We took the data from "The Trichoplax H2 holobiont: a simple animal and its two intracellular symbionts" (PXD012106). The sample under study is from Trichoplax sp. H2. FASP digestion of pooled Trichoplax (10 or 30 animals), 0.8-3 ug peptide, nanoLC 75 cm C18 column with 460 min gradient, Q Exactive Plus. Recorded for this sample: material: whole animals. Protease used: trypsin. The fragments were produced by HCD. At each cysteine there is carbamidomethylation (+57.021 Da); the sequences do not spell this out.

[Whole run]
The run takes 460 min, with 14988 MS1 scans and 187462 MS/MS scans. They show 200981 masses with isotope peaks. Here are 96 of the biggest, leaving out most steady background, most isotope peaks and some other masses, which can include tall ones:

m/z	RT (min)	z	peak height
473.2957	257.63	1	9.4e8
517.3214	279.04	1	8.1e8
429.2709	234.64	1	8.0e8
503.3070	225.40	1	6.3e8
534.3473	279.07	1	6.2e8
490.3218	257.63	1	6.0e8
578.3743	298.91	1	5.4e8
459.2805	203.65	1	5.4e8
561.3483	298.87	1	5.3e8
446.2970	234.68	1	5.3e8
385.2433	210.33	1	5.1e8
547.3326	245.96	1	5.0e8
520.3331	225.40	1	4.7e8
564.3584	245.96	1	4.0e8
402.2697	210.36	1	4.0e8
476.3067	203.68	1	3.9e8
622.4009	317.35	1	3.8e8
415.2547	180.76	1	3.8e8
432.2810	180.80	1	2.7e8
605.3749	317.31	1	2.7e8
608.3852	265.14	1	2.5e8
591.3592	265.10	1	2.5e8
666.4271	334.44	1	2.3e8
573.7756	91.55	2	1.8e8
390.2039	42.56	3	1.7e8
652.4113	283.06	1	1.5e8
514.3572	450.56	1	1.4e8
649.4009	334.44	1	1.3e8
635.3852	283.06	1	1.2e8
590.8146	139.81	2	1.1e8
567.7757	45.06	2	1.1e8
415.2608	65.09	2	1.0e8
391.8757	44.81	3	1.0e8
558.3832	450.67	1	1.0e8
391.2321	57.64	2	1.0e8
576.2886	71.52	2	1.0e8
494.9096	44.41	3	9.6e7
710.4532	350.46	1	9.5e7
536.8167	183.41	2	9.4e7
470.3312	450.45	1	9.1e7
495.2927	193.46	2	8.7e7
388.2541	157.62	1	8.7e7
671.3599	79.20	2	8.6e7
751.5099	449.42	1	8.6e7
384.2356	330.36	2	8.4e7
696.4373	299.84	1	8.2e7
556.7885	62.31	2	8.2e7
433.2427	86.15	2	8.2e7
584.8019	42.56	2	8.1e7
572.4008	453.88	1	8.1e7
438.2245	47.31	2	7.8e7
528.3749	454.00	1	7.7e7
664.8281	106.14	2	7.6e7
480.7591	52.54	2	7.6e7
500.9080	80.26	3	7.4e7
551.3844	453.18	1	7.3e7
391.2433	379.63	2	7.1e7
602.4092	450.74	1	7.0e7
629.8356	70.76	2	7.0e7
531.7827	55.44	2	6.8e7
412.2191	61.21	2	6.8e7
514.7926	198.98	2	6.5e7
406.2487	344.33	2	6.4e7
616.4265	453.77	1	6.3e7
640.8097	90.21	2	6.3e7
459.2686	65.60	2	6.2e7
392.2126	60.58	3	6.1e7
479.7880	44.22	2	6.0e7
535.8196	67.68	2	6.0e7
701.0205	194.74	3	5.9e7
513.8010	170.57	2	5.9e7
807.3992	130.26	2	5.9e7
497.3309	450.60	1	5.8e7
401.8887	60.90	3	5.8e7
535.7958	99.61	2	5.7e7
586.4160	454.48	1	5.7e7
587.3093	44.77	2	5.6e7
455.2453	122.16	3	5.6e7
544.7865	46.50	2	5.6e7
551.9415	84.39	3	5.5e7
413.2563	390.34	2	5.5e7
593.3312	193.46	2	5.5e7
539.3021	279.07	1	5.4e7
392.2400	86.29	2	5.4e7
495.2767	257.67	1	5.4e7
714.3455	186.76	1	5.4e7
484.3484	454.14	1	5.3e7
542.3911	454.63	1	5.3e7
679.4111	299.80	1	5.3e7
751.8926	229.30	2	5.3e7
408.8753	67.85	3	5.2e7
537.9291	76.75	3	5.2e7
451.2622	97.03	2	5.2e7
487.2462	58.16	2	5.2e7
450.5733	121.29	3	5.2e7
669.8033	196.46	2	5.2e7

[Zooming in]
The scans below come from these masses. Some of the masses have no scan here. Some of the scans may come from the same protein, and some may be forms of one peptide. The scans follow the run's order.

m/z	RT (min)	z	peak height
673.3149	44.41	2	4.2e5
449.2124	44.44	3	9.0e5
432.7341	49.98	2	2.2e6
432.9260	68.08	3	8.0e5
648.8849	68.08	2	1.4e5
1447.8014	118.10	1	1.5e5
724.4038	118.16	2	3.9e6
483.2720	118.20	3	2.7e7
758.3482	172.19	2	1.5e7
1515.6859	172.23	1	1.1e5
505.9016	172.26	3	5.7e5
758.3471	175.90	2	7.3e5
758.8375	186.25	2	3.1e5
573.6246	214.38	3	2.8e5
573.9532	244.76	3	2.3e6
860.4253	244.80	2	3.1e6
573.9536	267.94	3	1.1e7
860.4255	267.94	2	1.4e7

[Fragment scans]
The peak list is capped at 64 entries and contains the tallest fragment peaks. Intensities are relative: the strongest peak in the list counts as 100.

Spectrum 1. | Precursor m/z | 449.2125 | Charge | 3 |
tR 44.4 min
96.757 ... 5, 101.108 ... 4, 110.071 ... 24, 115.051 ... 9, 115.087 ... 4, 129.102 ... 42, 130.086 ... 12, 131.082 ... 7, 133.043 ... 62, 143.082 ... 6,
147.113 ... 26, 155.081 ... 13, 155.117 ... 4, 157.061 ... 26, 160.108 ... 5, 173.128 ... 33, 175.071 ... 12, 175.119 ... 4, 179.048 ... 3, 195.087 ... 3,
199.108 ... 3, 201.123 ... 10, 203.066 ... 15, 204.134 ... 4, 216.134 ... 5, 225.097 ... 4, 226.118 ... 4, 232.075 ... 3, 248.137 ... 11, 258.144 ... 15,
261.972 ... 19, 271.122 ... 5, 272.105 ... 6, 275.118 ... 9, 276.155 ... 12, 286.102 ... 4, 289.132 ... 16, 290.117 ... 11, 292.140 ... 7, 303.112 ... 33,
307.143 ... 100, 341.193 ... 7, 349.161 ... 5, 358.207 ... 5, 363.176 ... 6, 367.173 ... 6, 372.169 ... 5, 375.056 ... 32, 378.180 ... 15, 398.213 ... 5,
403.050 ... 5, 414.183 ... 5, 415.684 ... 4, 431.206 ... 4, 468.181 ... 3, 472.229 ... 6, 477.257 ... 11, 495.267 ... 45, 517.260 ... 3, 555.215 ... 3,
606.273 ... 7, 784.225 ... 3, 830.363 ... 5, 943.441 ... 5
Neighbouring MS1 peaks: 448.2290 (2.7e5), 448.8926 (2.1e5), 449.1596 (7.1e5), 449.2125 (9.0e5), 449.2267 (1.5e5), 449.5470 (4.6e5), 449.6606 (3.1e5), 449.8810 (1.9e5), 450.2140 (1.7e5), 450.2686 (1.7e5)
Fragment assignments: 147.113 y1, 276.155 y2, 606.273 y6, 372.169 y7++, 830.363 y8, 415.684 y8++, 943.441 y9, 472.229 y9++, 203.066 b2, 129.102 y1-H2O, 130.086 y1-NH3, 258.144 y2-H2O, 286.102 b3-H2O, 175.071 a2, 101.108 immonium K, 110.071 immonium H
Candidate: SDTVLSHSGADEK [secure, 99%]

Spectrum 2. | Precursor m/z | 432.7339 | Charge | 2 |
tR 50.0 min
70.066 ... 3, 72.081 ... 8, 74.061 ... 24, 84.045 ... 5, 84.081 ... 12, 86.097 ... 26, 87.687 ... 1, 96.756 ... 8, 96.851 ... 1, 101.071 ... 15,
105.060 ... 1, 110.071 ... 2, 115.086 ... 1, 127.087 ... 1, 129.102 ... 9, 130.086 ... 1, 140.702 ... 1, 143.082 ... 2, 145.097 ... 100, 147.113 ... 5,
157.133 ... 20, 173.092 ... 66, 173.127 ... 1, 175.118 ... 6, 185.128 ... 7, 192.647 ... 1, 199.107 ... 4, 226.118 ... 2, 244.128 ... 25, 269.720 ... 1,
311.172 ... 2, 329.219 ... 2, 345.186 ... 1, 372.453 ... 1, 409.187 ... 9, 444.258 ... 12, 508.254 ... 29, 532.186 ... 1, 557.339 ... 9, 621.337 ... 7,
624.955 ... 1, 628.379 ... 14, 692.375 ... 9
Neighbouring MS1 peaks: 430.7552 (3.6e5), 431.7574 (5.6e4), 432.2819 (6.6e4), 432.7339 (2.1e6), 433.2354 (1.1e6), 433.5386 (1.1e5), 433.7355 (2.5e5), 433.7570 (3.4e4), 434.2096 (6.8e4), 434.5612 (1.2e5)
Fragment assignments: 175.118 y1, 409.187 y3, 508.254 y4, 621.337 y5, 311.172 y5++, 692.375 y6, 173.092 b2, 244.128 b3, 345.186 y3-CH4SO, 444.258 y4-CH4SO, 557.339 y5-CH4SO, 628.379 y6-CH4SO, 226.118 b3-H2O, 74.061 a1, 145.097 a2, 115.086 int. AA-CO, 143.082 int. AA, 157.133 int. AI-CO, 185.128 int. AI, 72.081 immonium V, 86.097 immonium L/I
Candidate: TAAIVM(ox)SR [secure, 99%]

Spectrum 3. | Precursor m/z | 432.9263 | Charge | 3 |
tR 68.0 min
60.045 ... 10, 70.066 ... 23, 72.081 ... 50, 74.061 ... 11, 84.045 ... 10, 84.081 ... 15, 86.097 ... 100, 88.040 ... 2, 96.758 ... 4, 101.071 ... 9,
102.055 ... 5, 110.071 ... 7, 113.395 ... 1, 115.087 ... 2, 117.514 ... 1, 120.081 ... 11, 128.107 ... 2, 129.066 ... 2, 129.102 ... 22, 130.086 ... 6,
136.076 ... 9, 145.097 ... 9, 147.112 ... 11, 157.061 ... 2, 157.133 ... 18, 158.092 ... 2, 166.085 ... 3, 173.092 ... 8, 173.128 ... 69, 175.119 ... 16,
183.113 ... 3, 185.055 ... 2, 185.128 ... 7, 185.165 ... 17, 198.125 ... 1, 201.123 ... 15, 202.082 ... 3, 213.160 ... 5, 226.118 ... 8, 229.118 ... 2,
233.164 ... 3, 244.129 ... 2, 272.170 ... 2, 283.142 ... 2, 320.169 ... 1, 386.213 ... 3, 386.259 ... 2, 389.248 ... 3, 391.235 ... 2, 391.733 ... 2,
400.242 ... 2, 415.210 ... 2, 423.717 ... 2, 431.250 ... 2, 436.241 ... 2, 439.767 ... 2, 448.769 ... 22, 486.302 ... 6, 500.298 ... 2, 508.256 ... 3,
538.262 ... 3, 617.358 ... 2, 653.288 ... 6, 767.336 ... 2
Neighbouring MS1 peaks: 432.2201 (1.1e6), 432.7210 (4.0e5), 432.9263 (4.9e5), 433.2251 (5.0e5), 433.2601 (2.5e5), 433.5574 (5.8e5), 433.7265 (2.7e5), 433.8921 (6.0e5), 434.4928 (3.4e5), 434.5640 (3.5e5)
Fragment assignments: 175.119 y1, 389.248 y3, 486.302 y4, 400.242 y7++, 448.769 y8++, 201.123 b2, 158.092 y1-NH3, 391.235 y7-H2O++, 391.733 y7-NH3++, 439.767 y8-H2O++, 183.113 b2-H2O, 74.061 a1, 173.128 a2, 198.125 int. PQ-CO, 226.118 int. PQ, 70.066 immonium P, 72.081 immonium V, 84.045 immonium Q-NH3, 84.081 immonium K-NH3, 86.097 immonium L/I, 101.071 immonium Q
Candidate: TVTVPQGKPITR [secure, 98%]

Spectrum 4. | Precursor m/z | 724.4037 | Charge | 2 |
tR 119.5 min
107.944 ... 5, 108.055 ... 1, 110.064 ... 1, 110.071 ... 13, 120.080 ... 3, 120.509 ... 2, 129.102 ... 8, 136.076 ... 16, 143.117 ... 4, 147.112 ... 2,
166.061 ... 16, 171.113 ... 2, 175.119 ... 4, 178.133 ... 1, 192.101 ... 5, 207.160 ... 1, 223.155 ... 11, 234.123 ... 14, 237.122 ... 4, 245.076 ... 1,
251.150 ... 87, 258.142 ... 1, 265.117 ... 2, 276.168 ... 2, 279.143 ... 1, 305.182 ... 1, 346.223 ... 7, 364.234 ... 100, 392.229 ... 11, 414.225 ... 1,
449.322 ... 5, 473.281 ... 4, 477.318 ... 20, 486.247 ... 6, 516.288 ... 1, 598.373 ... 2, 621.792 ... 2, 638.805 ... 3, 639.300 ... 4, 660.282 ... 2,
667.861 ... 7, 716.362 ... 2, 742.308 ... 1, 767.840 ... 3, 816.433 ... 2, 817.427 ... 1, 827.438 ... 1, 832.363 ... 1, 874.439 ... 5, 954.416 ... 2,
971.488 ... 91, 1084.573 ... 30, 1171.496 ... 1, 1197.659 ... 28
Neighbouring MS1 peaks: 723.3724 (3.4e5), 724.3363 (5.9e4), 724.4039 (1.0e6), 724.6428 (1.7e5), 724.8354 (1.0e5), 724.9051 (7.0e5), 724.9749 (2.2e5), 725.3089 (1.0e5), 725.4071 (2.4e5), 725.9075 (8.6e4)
Fragment assignments: 175.119 y1, 473.281 y4, 716.362 y7, 874.439 y9, 971.488 y10, 486.247 y10++, 1084.573 y11, 1197.659 y12, 667.861 y13++, 251.150 b2, 364.234 b3, 477.318 b4, 346.223 b3-H2O, 223.155 a2, 449.322 a4, 110.071 immonium H
Candidate: IHILPGTGGEAQVR [secure, 99%]

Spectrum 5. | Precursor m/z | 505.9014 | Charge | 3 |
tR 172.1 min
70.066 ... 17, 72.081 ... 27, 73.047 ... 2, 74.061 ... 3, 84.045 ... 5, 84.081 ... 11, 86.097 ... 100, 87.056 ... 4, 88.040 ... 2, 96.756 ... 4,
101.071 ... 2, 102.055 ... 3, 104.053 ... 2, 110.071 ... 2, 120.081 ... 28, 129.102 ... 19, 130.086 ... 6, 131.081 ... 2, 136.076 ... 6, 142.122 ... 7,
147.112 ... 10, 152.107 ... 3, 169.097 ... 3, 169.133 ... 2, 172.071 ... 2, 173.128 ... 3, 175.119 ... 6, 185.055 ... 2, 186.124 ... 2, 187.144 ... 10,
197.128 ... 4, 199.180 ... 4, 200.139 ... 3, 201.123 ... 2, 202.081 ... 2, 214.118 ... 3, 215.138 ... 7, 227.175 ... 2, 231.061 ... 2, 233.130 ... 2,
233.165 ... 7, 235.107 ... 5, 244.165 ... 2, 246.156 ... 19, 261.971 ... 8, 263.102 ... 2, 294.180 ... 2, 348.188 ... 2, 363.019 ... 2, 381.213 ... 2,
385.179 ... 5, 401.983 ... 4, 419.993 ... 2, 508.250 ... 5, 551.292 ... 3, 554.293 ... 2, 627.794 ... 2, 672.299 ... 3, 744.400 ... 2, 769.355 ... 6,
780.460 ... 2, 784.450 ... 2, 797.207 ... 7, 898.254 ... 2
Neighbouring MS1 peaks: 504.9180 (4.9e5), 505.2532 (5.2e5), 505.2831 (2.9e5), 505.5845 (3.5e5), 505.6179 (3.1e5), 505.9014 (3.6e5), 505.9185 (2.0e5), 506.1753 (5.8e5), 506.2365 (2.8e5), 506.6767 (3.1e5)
Fragment assignments: 147.112 y1, 74.061 y1++, 672.299 y6, 769.355 y7, 385.179 y7++, 172.071 b2, 129.102 y1-H2O, 130.086 y1-NH3, 202.081 int. NS, 70.066 immonium P, 84.081 immonium K-NH3, 86.097 immonium L/I, 87.056 immonium N, 104.053 immonium M, 120.081 immonium F, 136.076 immonium Y
Candidate: GNSNFNIPGSSYMK [probable, 85%]

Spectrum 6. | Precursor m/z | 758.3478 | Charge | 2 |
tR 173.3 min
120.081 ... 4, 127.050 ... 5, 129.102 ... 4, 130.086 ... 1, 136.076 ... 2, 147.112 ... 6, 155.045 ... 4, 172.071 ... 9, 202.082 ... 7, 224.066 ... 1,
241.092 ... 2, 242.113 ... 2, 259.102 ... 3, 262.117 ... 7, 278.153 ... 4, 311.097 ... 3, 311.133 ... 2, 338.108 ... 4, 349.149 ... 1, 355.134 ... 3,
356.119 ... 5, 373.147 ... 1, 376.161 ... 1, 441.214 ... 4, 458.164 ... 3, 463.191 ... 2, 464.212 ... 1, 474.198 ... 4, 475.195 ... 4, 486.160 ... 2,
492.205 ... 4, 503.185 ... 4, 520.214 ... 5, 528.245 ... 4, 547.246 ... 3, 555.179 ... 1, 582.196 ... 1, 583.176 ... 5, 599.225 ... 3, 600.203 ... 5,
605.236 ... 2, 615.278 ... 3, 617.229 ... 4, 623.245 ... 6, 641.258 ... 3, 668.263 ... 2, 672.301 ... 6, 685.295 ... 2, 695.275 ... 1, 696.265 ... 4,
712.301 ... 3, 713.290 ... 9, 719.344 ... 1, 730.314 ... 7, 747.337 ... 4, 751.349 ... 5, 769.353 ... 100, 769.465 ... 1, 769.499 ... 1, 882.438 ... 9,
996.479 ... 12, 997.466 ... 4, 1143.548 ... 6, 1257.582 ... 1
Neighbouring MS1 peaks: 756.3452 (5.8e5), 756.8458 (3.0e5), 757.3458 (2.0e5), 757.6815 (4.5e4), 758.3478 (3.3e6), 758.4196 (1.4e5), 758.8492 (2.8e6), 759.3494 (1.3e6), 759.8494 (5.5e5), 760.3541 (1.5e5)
Same neutral mass as scan 5, in a different charge state. Recurring here: scan 5's b2, y1, y6 and y7.
Fragment assignments: 147.112 y1, 278.153 y2, 441.214 y3, 528.245 y4, 615.278 y5, 672.301 y6, 769.353 y7, 882.438 y8, 996.479 y9, 1143.548 y10, 1257.582 y11, 172.071 b2, 259.102 b3, 373.147 b4, 520.214 b5, 747.337 b7, 129.102 y1-H2O, 130.086 y1-NH3, 751.349 y7-H2O, 155.045 b2-NH3, 241.092 b3-H2O, 355.134 b4-H2O, 356.119 b4-NH3, 503.185 b5-NH3, 617.229 b6-NH3, 730.314 b7-NH3, 719.344 a7, 202.082 int. NS, 242.113 int. PGS, 262.117 int. NF, 349.149 int. SNF, 376.161 int. NFN, 463.191 int. NSNF, 492.205 int. PGSSY, 623.245 int. PGSSYM, 120.081 immonium F, 136.076 immonium Y
Candidate: GNSNFNIPGSSYMK [secure, 99%]

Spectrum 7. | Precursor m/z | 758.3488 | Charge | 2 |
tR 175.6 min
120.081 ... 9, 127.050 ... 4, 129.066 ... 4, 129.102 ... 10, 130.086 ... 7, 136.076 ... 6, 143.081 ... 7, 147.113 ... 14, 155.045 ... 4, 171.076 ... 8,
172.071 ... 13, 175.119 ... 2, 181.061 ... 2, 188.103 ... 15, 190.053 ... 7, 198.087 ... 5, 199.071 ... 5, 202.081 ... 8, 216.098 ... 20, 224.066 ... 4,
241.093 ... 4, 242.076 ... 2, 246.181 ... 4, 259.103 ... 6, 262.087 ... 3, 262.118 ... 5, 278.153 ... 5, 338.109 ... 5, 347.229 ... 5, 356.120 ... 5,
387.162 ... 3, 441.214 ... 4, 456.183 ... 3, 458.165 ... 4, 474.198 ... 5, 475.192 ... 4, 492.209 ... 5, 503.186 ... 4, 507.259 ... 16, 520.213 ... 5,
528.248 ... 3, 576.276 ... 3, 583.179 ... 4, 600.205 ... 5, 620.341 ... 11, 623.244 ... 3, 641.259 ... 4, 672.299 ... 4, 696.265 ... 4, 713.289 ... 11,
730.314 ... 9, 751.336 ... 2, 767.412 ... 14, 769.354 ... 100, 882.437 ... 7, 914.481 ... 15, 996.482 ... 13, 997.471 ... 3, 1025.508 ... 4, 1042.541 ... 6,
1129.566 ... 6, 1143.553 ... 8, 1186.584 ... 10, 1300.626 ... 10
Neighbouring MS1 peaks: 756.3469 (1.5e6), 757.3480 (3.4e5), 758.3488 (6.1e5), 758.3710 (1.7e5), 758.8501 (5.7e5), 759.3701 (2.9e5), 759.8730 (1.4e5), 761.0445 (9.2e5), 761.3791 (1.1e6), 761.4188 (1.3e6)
The same neutral mass as scan 5, in a different charge state, but 4 min later. Shared peaks include that scan's b2, y1, y6 and y7.
Fragment assignments: 147.113 y1, 278.153 y2, 441.214 y3, 528.248 y4, 672.299 y6, 769.354 y7, 882.437 y8, 996.482 y9, 1143.553 y10, 172.071 b2, 259.103 b3, 520.213 b5, 129.102 y1-H2O, 130.086 y1-NH3, 155.045 b2-NH3, 241.093 b3-H2O, 242.076 b3-NH3, 356.120 b4-NH3, 503.186 b5-NH3, 730.314 b7-NH3, 202.081 int. NS, 262.118 int. NF, 492.209 int. PGSSY, 623.244 int. PGSSYM, 120.081 immonium F, 136.076 immonium Y
Candidate: GNSNFNIPGSSYMK [secure, 99%]
Apparently also in the isolation window: NTNGSQFFICTVK (2+), giving 216.098 b2, 246.181 y2, 347.229 y3, 387.162 b4, 507.259 y4, 620.341 y5, 767.412 y6, 914.481 y7, 1042.541 y8, 1129.566 y9, 1186.584 y10, 1300.626 y11

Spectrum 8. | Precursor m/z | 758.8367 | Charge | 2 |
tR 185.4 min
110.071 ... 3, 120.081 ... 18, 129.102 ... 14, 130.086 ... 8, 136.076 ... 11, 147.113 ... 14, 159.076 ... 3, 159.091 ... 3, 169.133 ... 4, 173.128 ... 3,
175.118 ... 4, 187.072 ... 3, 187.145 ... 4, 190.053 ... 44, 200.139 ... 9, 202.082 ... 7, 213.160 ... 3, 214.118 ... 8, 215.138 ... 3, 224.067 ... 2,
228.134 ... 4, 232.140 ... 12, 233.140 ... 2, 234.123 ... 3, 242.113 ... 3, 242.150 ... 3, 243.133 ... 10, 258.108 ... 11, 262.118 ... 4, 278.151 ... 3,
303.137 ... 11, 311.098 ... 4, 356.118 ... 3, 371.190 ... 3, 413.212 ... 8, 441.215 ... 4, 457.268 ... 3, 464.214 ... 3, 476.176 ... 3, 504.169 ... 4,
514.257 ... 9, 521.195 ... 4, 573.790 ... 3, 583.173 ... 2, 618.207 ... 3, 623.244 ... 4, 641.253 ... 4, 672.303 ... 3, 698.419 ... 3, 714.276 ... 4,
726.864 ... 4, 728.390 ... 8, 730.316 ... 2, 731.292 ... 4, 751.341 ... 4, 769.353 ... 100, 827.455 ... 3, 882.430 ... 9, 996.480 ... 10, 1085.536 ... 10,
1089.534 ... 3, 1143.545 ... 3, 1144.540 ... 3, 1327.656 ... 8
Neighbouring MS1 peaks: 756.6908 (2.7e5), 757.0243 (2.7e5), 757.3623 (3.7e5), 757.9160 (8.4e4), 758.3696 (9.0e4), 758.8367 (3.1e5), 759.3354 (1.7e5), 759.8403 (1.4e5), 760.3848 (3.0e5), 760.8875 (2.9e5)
Relative to scan 7, the neutral mass is about 0.98 Da heavier. The peaks in common include scan 7's y1, y2, y3, y6, y7, y8, y9 and y10. Moved by the same mass: scan 7's b5 to 521.195.
Fragment assignments: 147.113 y1, 278.151 y2, 441.215 y3, 672.303 y6, 769.353 y7, 882.430 y8, 996.480 y9, 1143.545 y10, 730.316 y13++, 521.195 b5, 129.102 y1-H2O, 130.086 y1-NH3, 751.341 y7-H2O, 356.118 b4-H2O, 504.169 b5-NH3, 618.207 b6-NH3, 731.292 b7-NH3, 200.139 int. NI-CO, 202.082 int. SN, 228.134 int. NI, 234.123 int. NF-CO, 242.113 int. PGS, 262.118 int. NF, 623.244 int. PGSSYM, 120.081 immonium F, 136.076 immonium Y, 1144.540 y10 13C
Candidate: GN(deam)SNFNIPGSSYMK [probable, 85%] / GNSN(deam)FNIPGSSYMK [outside chance, 10%]

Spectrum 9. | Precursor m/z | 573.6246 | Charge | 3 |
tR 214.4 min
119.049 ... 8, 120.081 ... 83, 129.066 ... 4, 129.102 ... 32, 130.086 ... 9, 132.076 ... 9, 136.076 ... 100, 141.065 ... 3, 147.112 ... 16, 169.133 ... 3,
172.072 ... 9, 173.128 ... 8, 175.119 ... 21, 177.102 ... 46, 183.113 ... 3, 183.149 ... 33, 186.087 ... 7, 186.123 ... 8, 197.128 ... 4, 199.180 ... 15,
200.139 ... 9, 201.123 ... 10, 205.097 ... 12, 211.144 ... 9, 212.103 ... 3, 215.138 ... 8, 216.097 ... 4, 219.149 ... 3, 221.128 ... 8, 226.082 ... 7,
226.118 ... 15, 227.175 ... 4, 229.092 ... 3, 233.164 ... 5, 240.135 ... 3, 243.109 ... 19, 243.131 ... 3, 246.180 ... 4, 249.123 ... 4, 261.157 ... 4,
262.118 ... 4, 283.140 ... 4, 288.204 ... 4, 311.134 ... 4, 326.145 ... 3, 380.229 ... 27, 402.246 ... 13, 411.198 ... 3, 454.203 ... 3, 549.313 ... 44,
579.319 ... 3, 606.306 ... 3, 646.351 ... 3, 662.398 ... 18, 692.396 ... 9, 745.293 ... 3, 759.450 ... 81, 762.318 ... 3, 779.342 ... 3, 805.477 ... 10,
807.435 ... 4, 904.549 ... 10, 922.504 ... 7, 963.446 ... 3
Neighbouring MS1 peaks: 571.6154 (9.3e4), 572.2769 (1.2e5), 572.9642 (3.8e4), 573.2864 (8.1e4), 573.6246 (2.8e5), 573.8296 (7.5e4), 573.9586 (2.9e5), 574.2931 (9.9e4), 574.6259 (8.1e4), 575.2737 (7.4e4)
Fragment assignments: 175.119 y1, 288.204 y2, 402.246 y3, 549.313 y4, 662.398 y5, 759.450 y6, 380.229 y6++, 172.072 b2, 229.092 b3, 326.145 b4, 454.203 b5, 779.342 b9-H2O, 183.149 int. PI-CO, 186.087 int. QG, 211.144 int. PI, 212.103 int. GGP, 226.118 int. PQ, 243.109 int. GQG, 262.118 int. FN, 283.140 int. GPQ, 411.198 int. PQGQ, 120.081 immonium F, 136.076 immonium Y
Candidate: NGGPQGQGTYPIFNLR [secure, 99%]

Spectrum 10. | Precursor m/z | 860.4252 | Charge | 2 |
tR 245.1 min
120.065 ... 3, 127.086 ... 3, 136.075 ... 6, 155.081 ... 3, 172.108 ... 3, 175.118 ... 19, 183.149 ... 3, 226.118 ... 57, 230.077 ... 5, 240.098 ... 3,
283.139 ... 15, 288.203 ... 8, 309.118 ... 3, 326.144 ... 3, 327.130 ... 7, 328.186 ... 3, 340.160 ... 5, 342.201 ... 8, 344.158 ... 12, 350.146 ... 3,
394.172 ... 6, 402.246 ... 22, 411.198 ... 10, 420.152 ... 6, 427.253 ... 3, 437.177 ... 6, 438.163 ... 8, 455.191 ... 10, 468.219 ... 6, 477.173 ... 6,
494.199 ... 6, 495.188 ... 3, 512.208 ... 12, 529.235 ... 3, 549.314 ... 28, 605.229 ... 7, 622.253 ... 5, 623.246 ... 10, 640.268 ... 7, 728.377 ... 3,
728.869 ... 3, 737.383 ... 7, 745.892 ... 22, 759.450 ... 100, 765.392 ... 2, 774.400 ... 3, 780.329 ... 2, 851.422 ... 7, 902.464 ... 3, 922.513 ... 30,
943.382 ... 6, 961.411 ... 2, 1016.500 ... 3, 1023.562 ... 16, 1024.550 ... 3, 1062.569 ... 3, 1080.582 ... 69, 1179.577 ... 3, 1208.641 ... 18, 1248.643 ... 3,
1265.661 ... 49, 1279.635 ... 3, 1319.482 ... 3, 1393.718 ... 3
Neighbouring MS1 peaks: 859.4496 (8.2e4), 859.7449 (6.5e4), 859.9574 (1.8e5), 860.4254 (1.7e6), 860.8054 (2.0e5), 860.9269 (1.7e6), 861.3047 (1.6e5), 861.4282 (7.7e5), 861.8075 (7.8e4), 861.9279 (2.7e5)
Compared with scan 9, the neutral mass is about 0.98 Da heavier. The peaks in common include scan 9's y1, y2, y3, y4 and y6. Moved by the same mass: that scan's b3 to 230.077, b4 to 327.130, b5 to 455.191.
Fragment assignments: 175.118 y1, 288.203 y2, 402.246 y3, 549.314 y4, 759.450 y6, 922.513 y7, 1023.562 y8, 1080.582 y9, 1208.641 y10, 1265.661 y11, 1393.718 y12, 745.892 y13++, 774.400 y14++, 230.077 b3, 327.130 b4, 455.191 b5, 512.208 b6, 640.268 b7, 1062.569 y9-H2O, 1248.643 y11-NH3, 737.383 y13-NH3++, 765.392 y14-H2O++, 309.118 b4-H2O, 437.177 b5-H2O, 438.163 b5-NH3, 494.199 b6-H2O, 495.188 b6-NH3, 622.253 b7-H2O, 623.246 b7-NH3, 780.329 b9-H2O, 943.382 b10-H2O, 851.422 parent-H2O++, 127.086 int. GP-CO, 155.081 int. GP, 226.118 int. PQ, 283.139 int. GPQ, 340.160 int. GGPQ, 344.158 int. GQGT, 411.198 int. PQGQ, 468.219 int. PQGQG, 136.075 immonium Y
Candidate: N(deam)GGPQGQGTYPIFNLR [secure, 98%]

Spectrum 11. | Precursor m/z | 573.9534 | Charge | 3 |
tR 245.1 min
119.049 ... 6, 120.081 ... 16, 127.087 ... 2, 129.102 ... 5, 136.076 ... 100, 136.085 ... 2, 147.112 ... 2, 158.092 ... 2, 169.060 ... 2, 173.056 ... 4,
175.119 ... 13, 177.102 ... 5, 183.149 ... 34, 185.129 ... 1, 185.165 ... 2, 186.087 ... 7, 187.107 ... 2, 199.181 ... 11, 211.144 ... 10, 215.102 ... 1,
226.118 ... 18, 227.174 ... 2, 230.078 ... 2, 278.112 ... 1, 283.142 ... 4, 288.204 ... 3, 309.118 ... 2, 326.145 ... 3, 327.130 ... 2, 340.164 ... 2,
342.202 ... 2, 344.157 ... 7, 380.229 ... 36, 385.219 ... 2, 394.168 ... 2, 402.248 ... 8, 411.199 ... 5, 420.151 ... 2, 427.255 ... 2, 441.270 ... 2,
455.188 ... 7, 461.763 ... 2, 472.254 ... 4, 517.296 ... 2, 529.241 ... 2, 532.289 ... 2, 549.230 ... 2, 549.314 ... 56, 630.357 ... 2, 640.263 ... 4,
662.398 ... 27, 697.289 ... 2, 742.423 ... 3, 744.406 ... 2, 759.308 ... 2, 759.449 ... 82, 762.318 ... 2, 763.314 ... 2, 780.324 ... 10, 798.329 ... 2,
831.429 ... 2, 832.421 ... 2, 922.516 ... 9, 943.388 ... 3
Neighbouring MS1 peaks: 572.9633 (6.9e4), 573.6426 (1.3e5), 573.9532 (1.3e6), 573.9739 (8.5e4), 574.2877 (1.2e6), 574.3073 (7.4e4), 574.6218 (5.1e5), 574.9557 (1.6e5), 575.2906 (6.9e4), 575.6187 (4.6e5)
The same neutral mass as scan 10, at another charge and at about the same time. Recurring here: scan 10's b5, b7, y1, y2, y3, y4, y6 and y7.
Fragment assignments: 175.119 y1, 288.204 y2, 402.248 y3, 549.314 y4, 662.398 y5, 759.449 y6, 380.229 y6++, 922.516 y7, 461.763 y7++, 173.056 b2, 230.078 b3, 327.130 b4, 455.188 b5, 640.263 b7, 697.289 b8, 798.329 b9, 158.092 y1-NH3, 385.219 y3-NH3, 532.289 y4-NH3, 742.423 y6-NH3, 309.118 b4-H2O, 780.324 b9-H2O, 943.388 b10-H2O, 183.149 int. PI-CO, 186.087 int. QG, 211.144 int. PI, 226.118 int. PQ, 283.142 int. GPQ, 340.164 int. GGPQ, 344.157 int. GQGT, 411.199 int. PQGQ, 472.254 int. PIFN, 120.081 immonium F, 136.076 immonium Y
Candidate: N(deam)GGPQGQGTYPIFNLR [secure, 99%]

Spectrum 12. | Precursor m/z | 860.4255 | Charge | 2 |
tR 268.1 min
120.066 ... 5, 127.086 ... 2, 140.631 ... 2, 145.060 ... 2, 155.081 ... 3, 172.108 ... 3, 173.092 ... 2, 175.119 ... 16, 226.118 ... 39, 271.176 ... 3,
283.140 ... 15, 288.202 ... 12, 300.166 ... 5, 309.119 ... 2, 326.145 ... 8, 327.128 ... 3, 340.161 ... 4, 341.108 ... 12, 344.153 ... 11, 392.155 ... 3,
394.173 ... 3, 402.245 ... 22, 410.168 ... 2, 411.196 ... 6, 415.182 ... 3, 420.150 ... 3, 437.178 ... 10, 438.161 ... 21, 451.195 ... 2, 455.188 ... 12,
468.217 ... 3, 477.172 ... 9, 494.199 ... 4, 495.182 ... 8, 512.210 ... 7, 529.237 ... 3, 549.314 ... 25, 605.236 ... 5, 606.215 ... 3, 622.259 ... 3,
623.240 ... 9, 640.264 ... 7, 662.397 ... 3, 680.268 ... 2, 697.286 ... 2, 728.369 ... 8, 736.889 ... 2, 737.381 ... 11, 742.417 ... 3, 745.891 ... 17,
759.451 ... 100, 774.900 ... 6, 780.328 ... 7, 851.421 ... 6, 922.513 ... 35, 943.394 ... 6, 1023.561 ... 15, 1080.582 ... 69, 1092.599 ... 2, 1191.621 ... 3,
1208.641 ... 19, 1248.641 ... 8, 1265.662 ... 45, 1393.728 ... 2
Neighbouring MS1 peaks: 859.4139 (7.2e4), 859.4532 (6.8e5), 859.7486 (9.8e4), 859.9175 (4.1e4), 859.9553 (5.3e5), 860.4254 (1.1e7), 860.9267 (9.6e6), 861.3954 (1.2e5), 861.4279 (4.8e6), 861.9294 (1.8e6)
The same precursor as scan 10, but 23 min later. Shared peaks include that scan's y6, y7, y8, y9, y10, y11, y12 and y13++.
Fragment assignments: 175.119 y1, 288.202 y2, 402.245 y3, 549.314 y4, 662.397 y5, 759.451 y6, 922.513 y7, 1023.561 y8, 1080.582 y9, 1208.641 y10, 1265.662 y11, 1393.728 y12, 745.891 y13++, 327.128 b4, 455.188 b5, 512.210 b6, 640.264 b7, 697.286 b8, 271.176 y2-NH3, 742.417 y6-NH3, 1191.621 y10-NH3, 1248.641 y11-NH3, 736.889 y13-H2O++, 737.381 y13-NH3++, 309.119 b4-H2O, 437.178 b5-H2O, 438.161 b5-NH3, 494.199 b6-H2O, 495.182 b6-NH3, 622.259 b7-H2O, 623.240 b7-NH3, 680.268 b8-NH3, 780.328 b9-H2O, 943.394 b10-H2O, 145.060 a2, 851.421 parent-H2O++, 127.086 int. GP-CO, 155.081 int. GP, 226.118 int. PQ, 283.140 int. GPQ, 340.161 int. GGPQ, 411.196 int. PQGQ, 468.217 int. PQGQG
Candidate: N(deam)GGPQGQGTYPIFNLR [probable, 95%]

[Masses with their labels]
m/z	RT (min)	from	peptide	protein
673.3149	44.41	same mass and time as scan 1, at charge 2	SDTVLSHSGADEK	Metallo-beta-lactamase domain-containing protein (B3RTI2)
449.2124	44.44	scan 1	SDTVLSHSGADEK	Metallo-beta-lactamase domain-containing protein (B3RTI2)
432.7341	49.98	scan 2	TAAIVM(ox)SR	Metallo-beta-lactamase domain-containing protein (B3RTI2)
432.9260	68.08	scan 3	TVTVPQGKPITR	Poly [ADP-ribose] polymerase (B3S5Q9)
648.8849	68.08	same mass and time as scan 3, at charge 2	TVTVPQGKPITR	Poly [ADP-ribose] polymerase (B3S5Q9)
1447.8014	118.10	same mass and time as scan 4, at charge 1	IHILPGTGGEAQVR	Metallo-beta-lactamase domain-containing protein (B3RTI2)
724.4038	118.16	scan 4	IHILPGTGGEAQVR	Metallo-beta-lactamase domain-containing protein (B3RTI2)
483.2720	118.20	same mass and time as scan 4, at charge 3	IHILPGTGGEAQVR	Metallo-beta-lactamase domain-containing protein (B3RTI2)
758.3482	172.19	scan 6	GNSNFNIPGSSYMK	Metallo-beta-lactamase domain-containing protein (B3RTI2)
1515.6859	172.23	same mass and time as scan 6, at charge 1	GNSNFNIPGSSYMK	Metallo-beta-lactamase domain-containing protein (B3RTI2)
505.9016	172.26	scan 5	GNSNFNIPGSSYMK	Metallo-beta-lactamase domain-containing protein (B3RTI2)
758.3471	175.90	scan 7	GNSNFNIPGSSYMK	Metallo-beta-lactamase domain-containing protein (B3RTI2)
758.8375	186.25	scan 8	GN(deam)SNFNIPGSSYMK (site uncertain)	Metallo-beta-lactamase domain-containing protein (B3RTI2)
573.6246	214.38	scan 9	NGGPQGQGTYPIFNLR	Metallo-beta-lactamase domain-containing protein (B3RTI2)
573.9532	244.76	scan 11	N(deam)GGPQGQGTYPIFNLR	Metallo-beta-lactamase domain-containing protein (B3RTI2)
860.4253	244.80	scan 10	N(deam)GGPQGQGTYPIFNLR	Metallo-beta-lactamase domain-containing protein (B3RTI2)
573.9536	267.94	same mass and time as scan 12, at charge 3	N(deam)GGPQGQGTYPIFNLR	Metallo-beta-lactamase domain-containing protein (B3RTI2)
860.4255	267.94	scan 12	N(deam)GGPQGQGTYPIFNLR	Metallo-beta-lactamase domain-containing protein (B3RTI2)

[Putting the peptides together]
- Scans 1, 2, 4, 5, 6, 7, 8, 9, 10, 11 and 12: 5 peptides of Metallo-beta-lactamase domain-containing protein (TRIADDRAFT_37642, B3RTI2, Trichoplax adhaerens). These scans cover residues 540-555, 599-612, 622-642 and 663-676 of its 697 residues.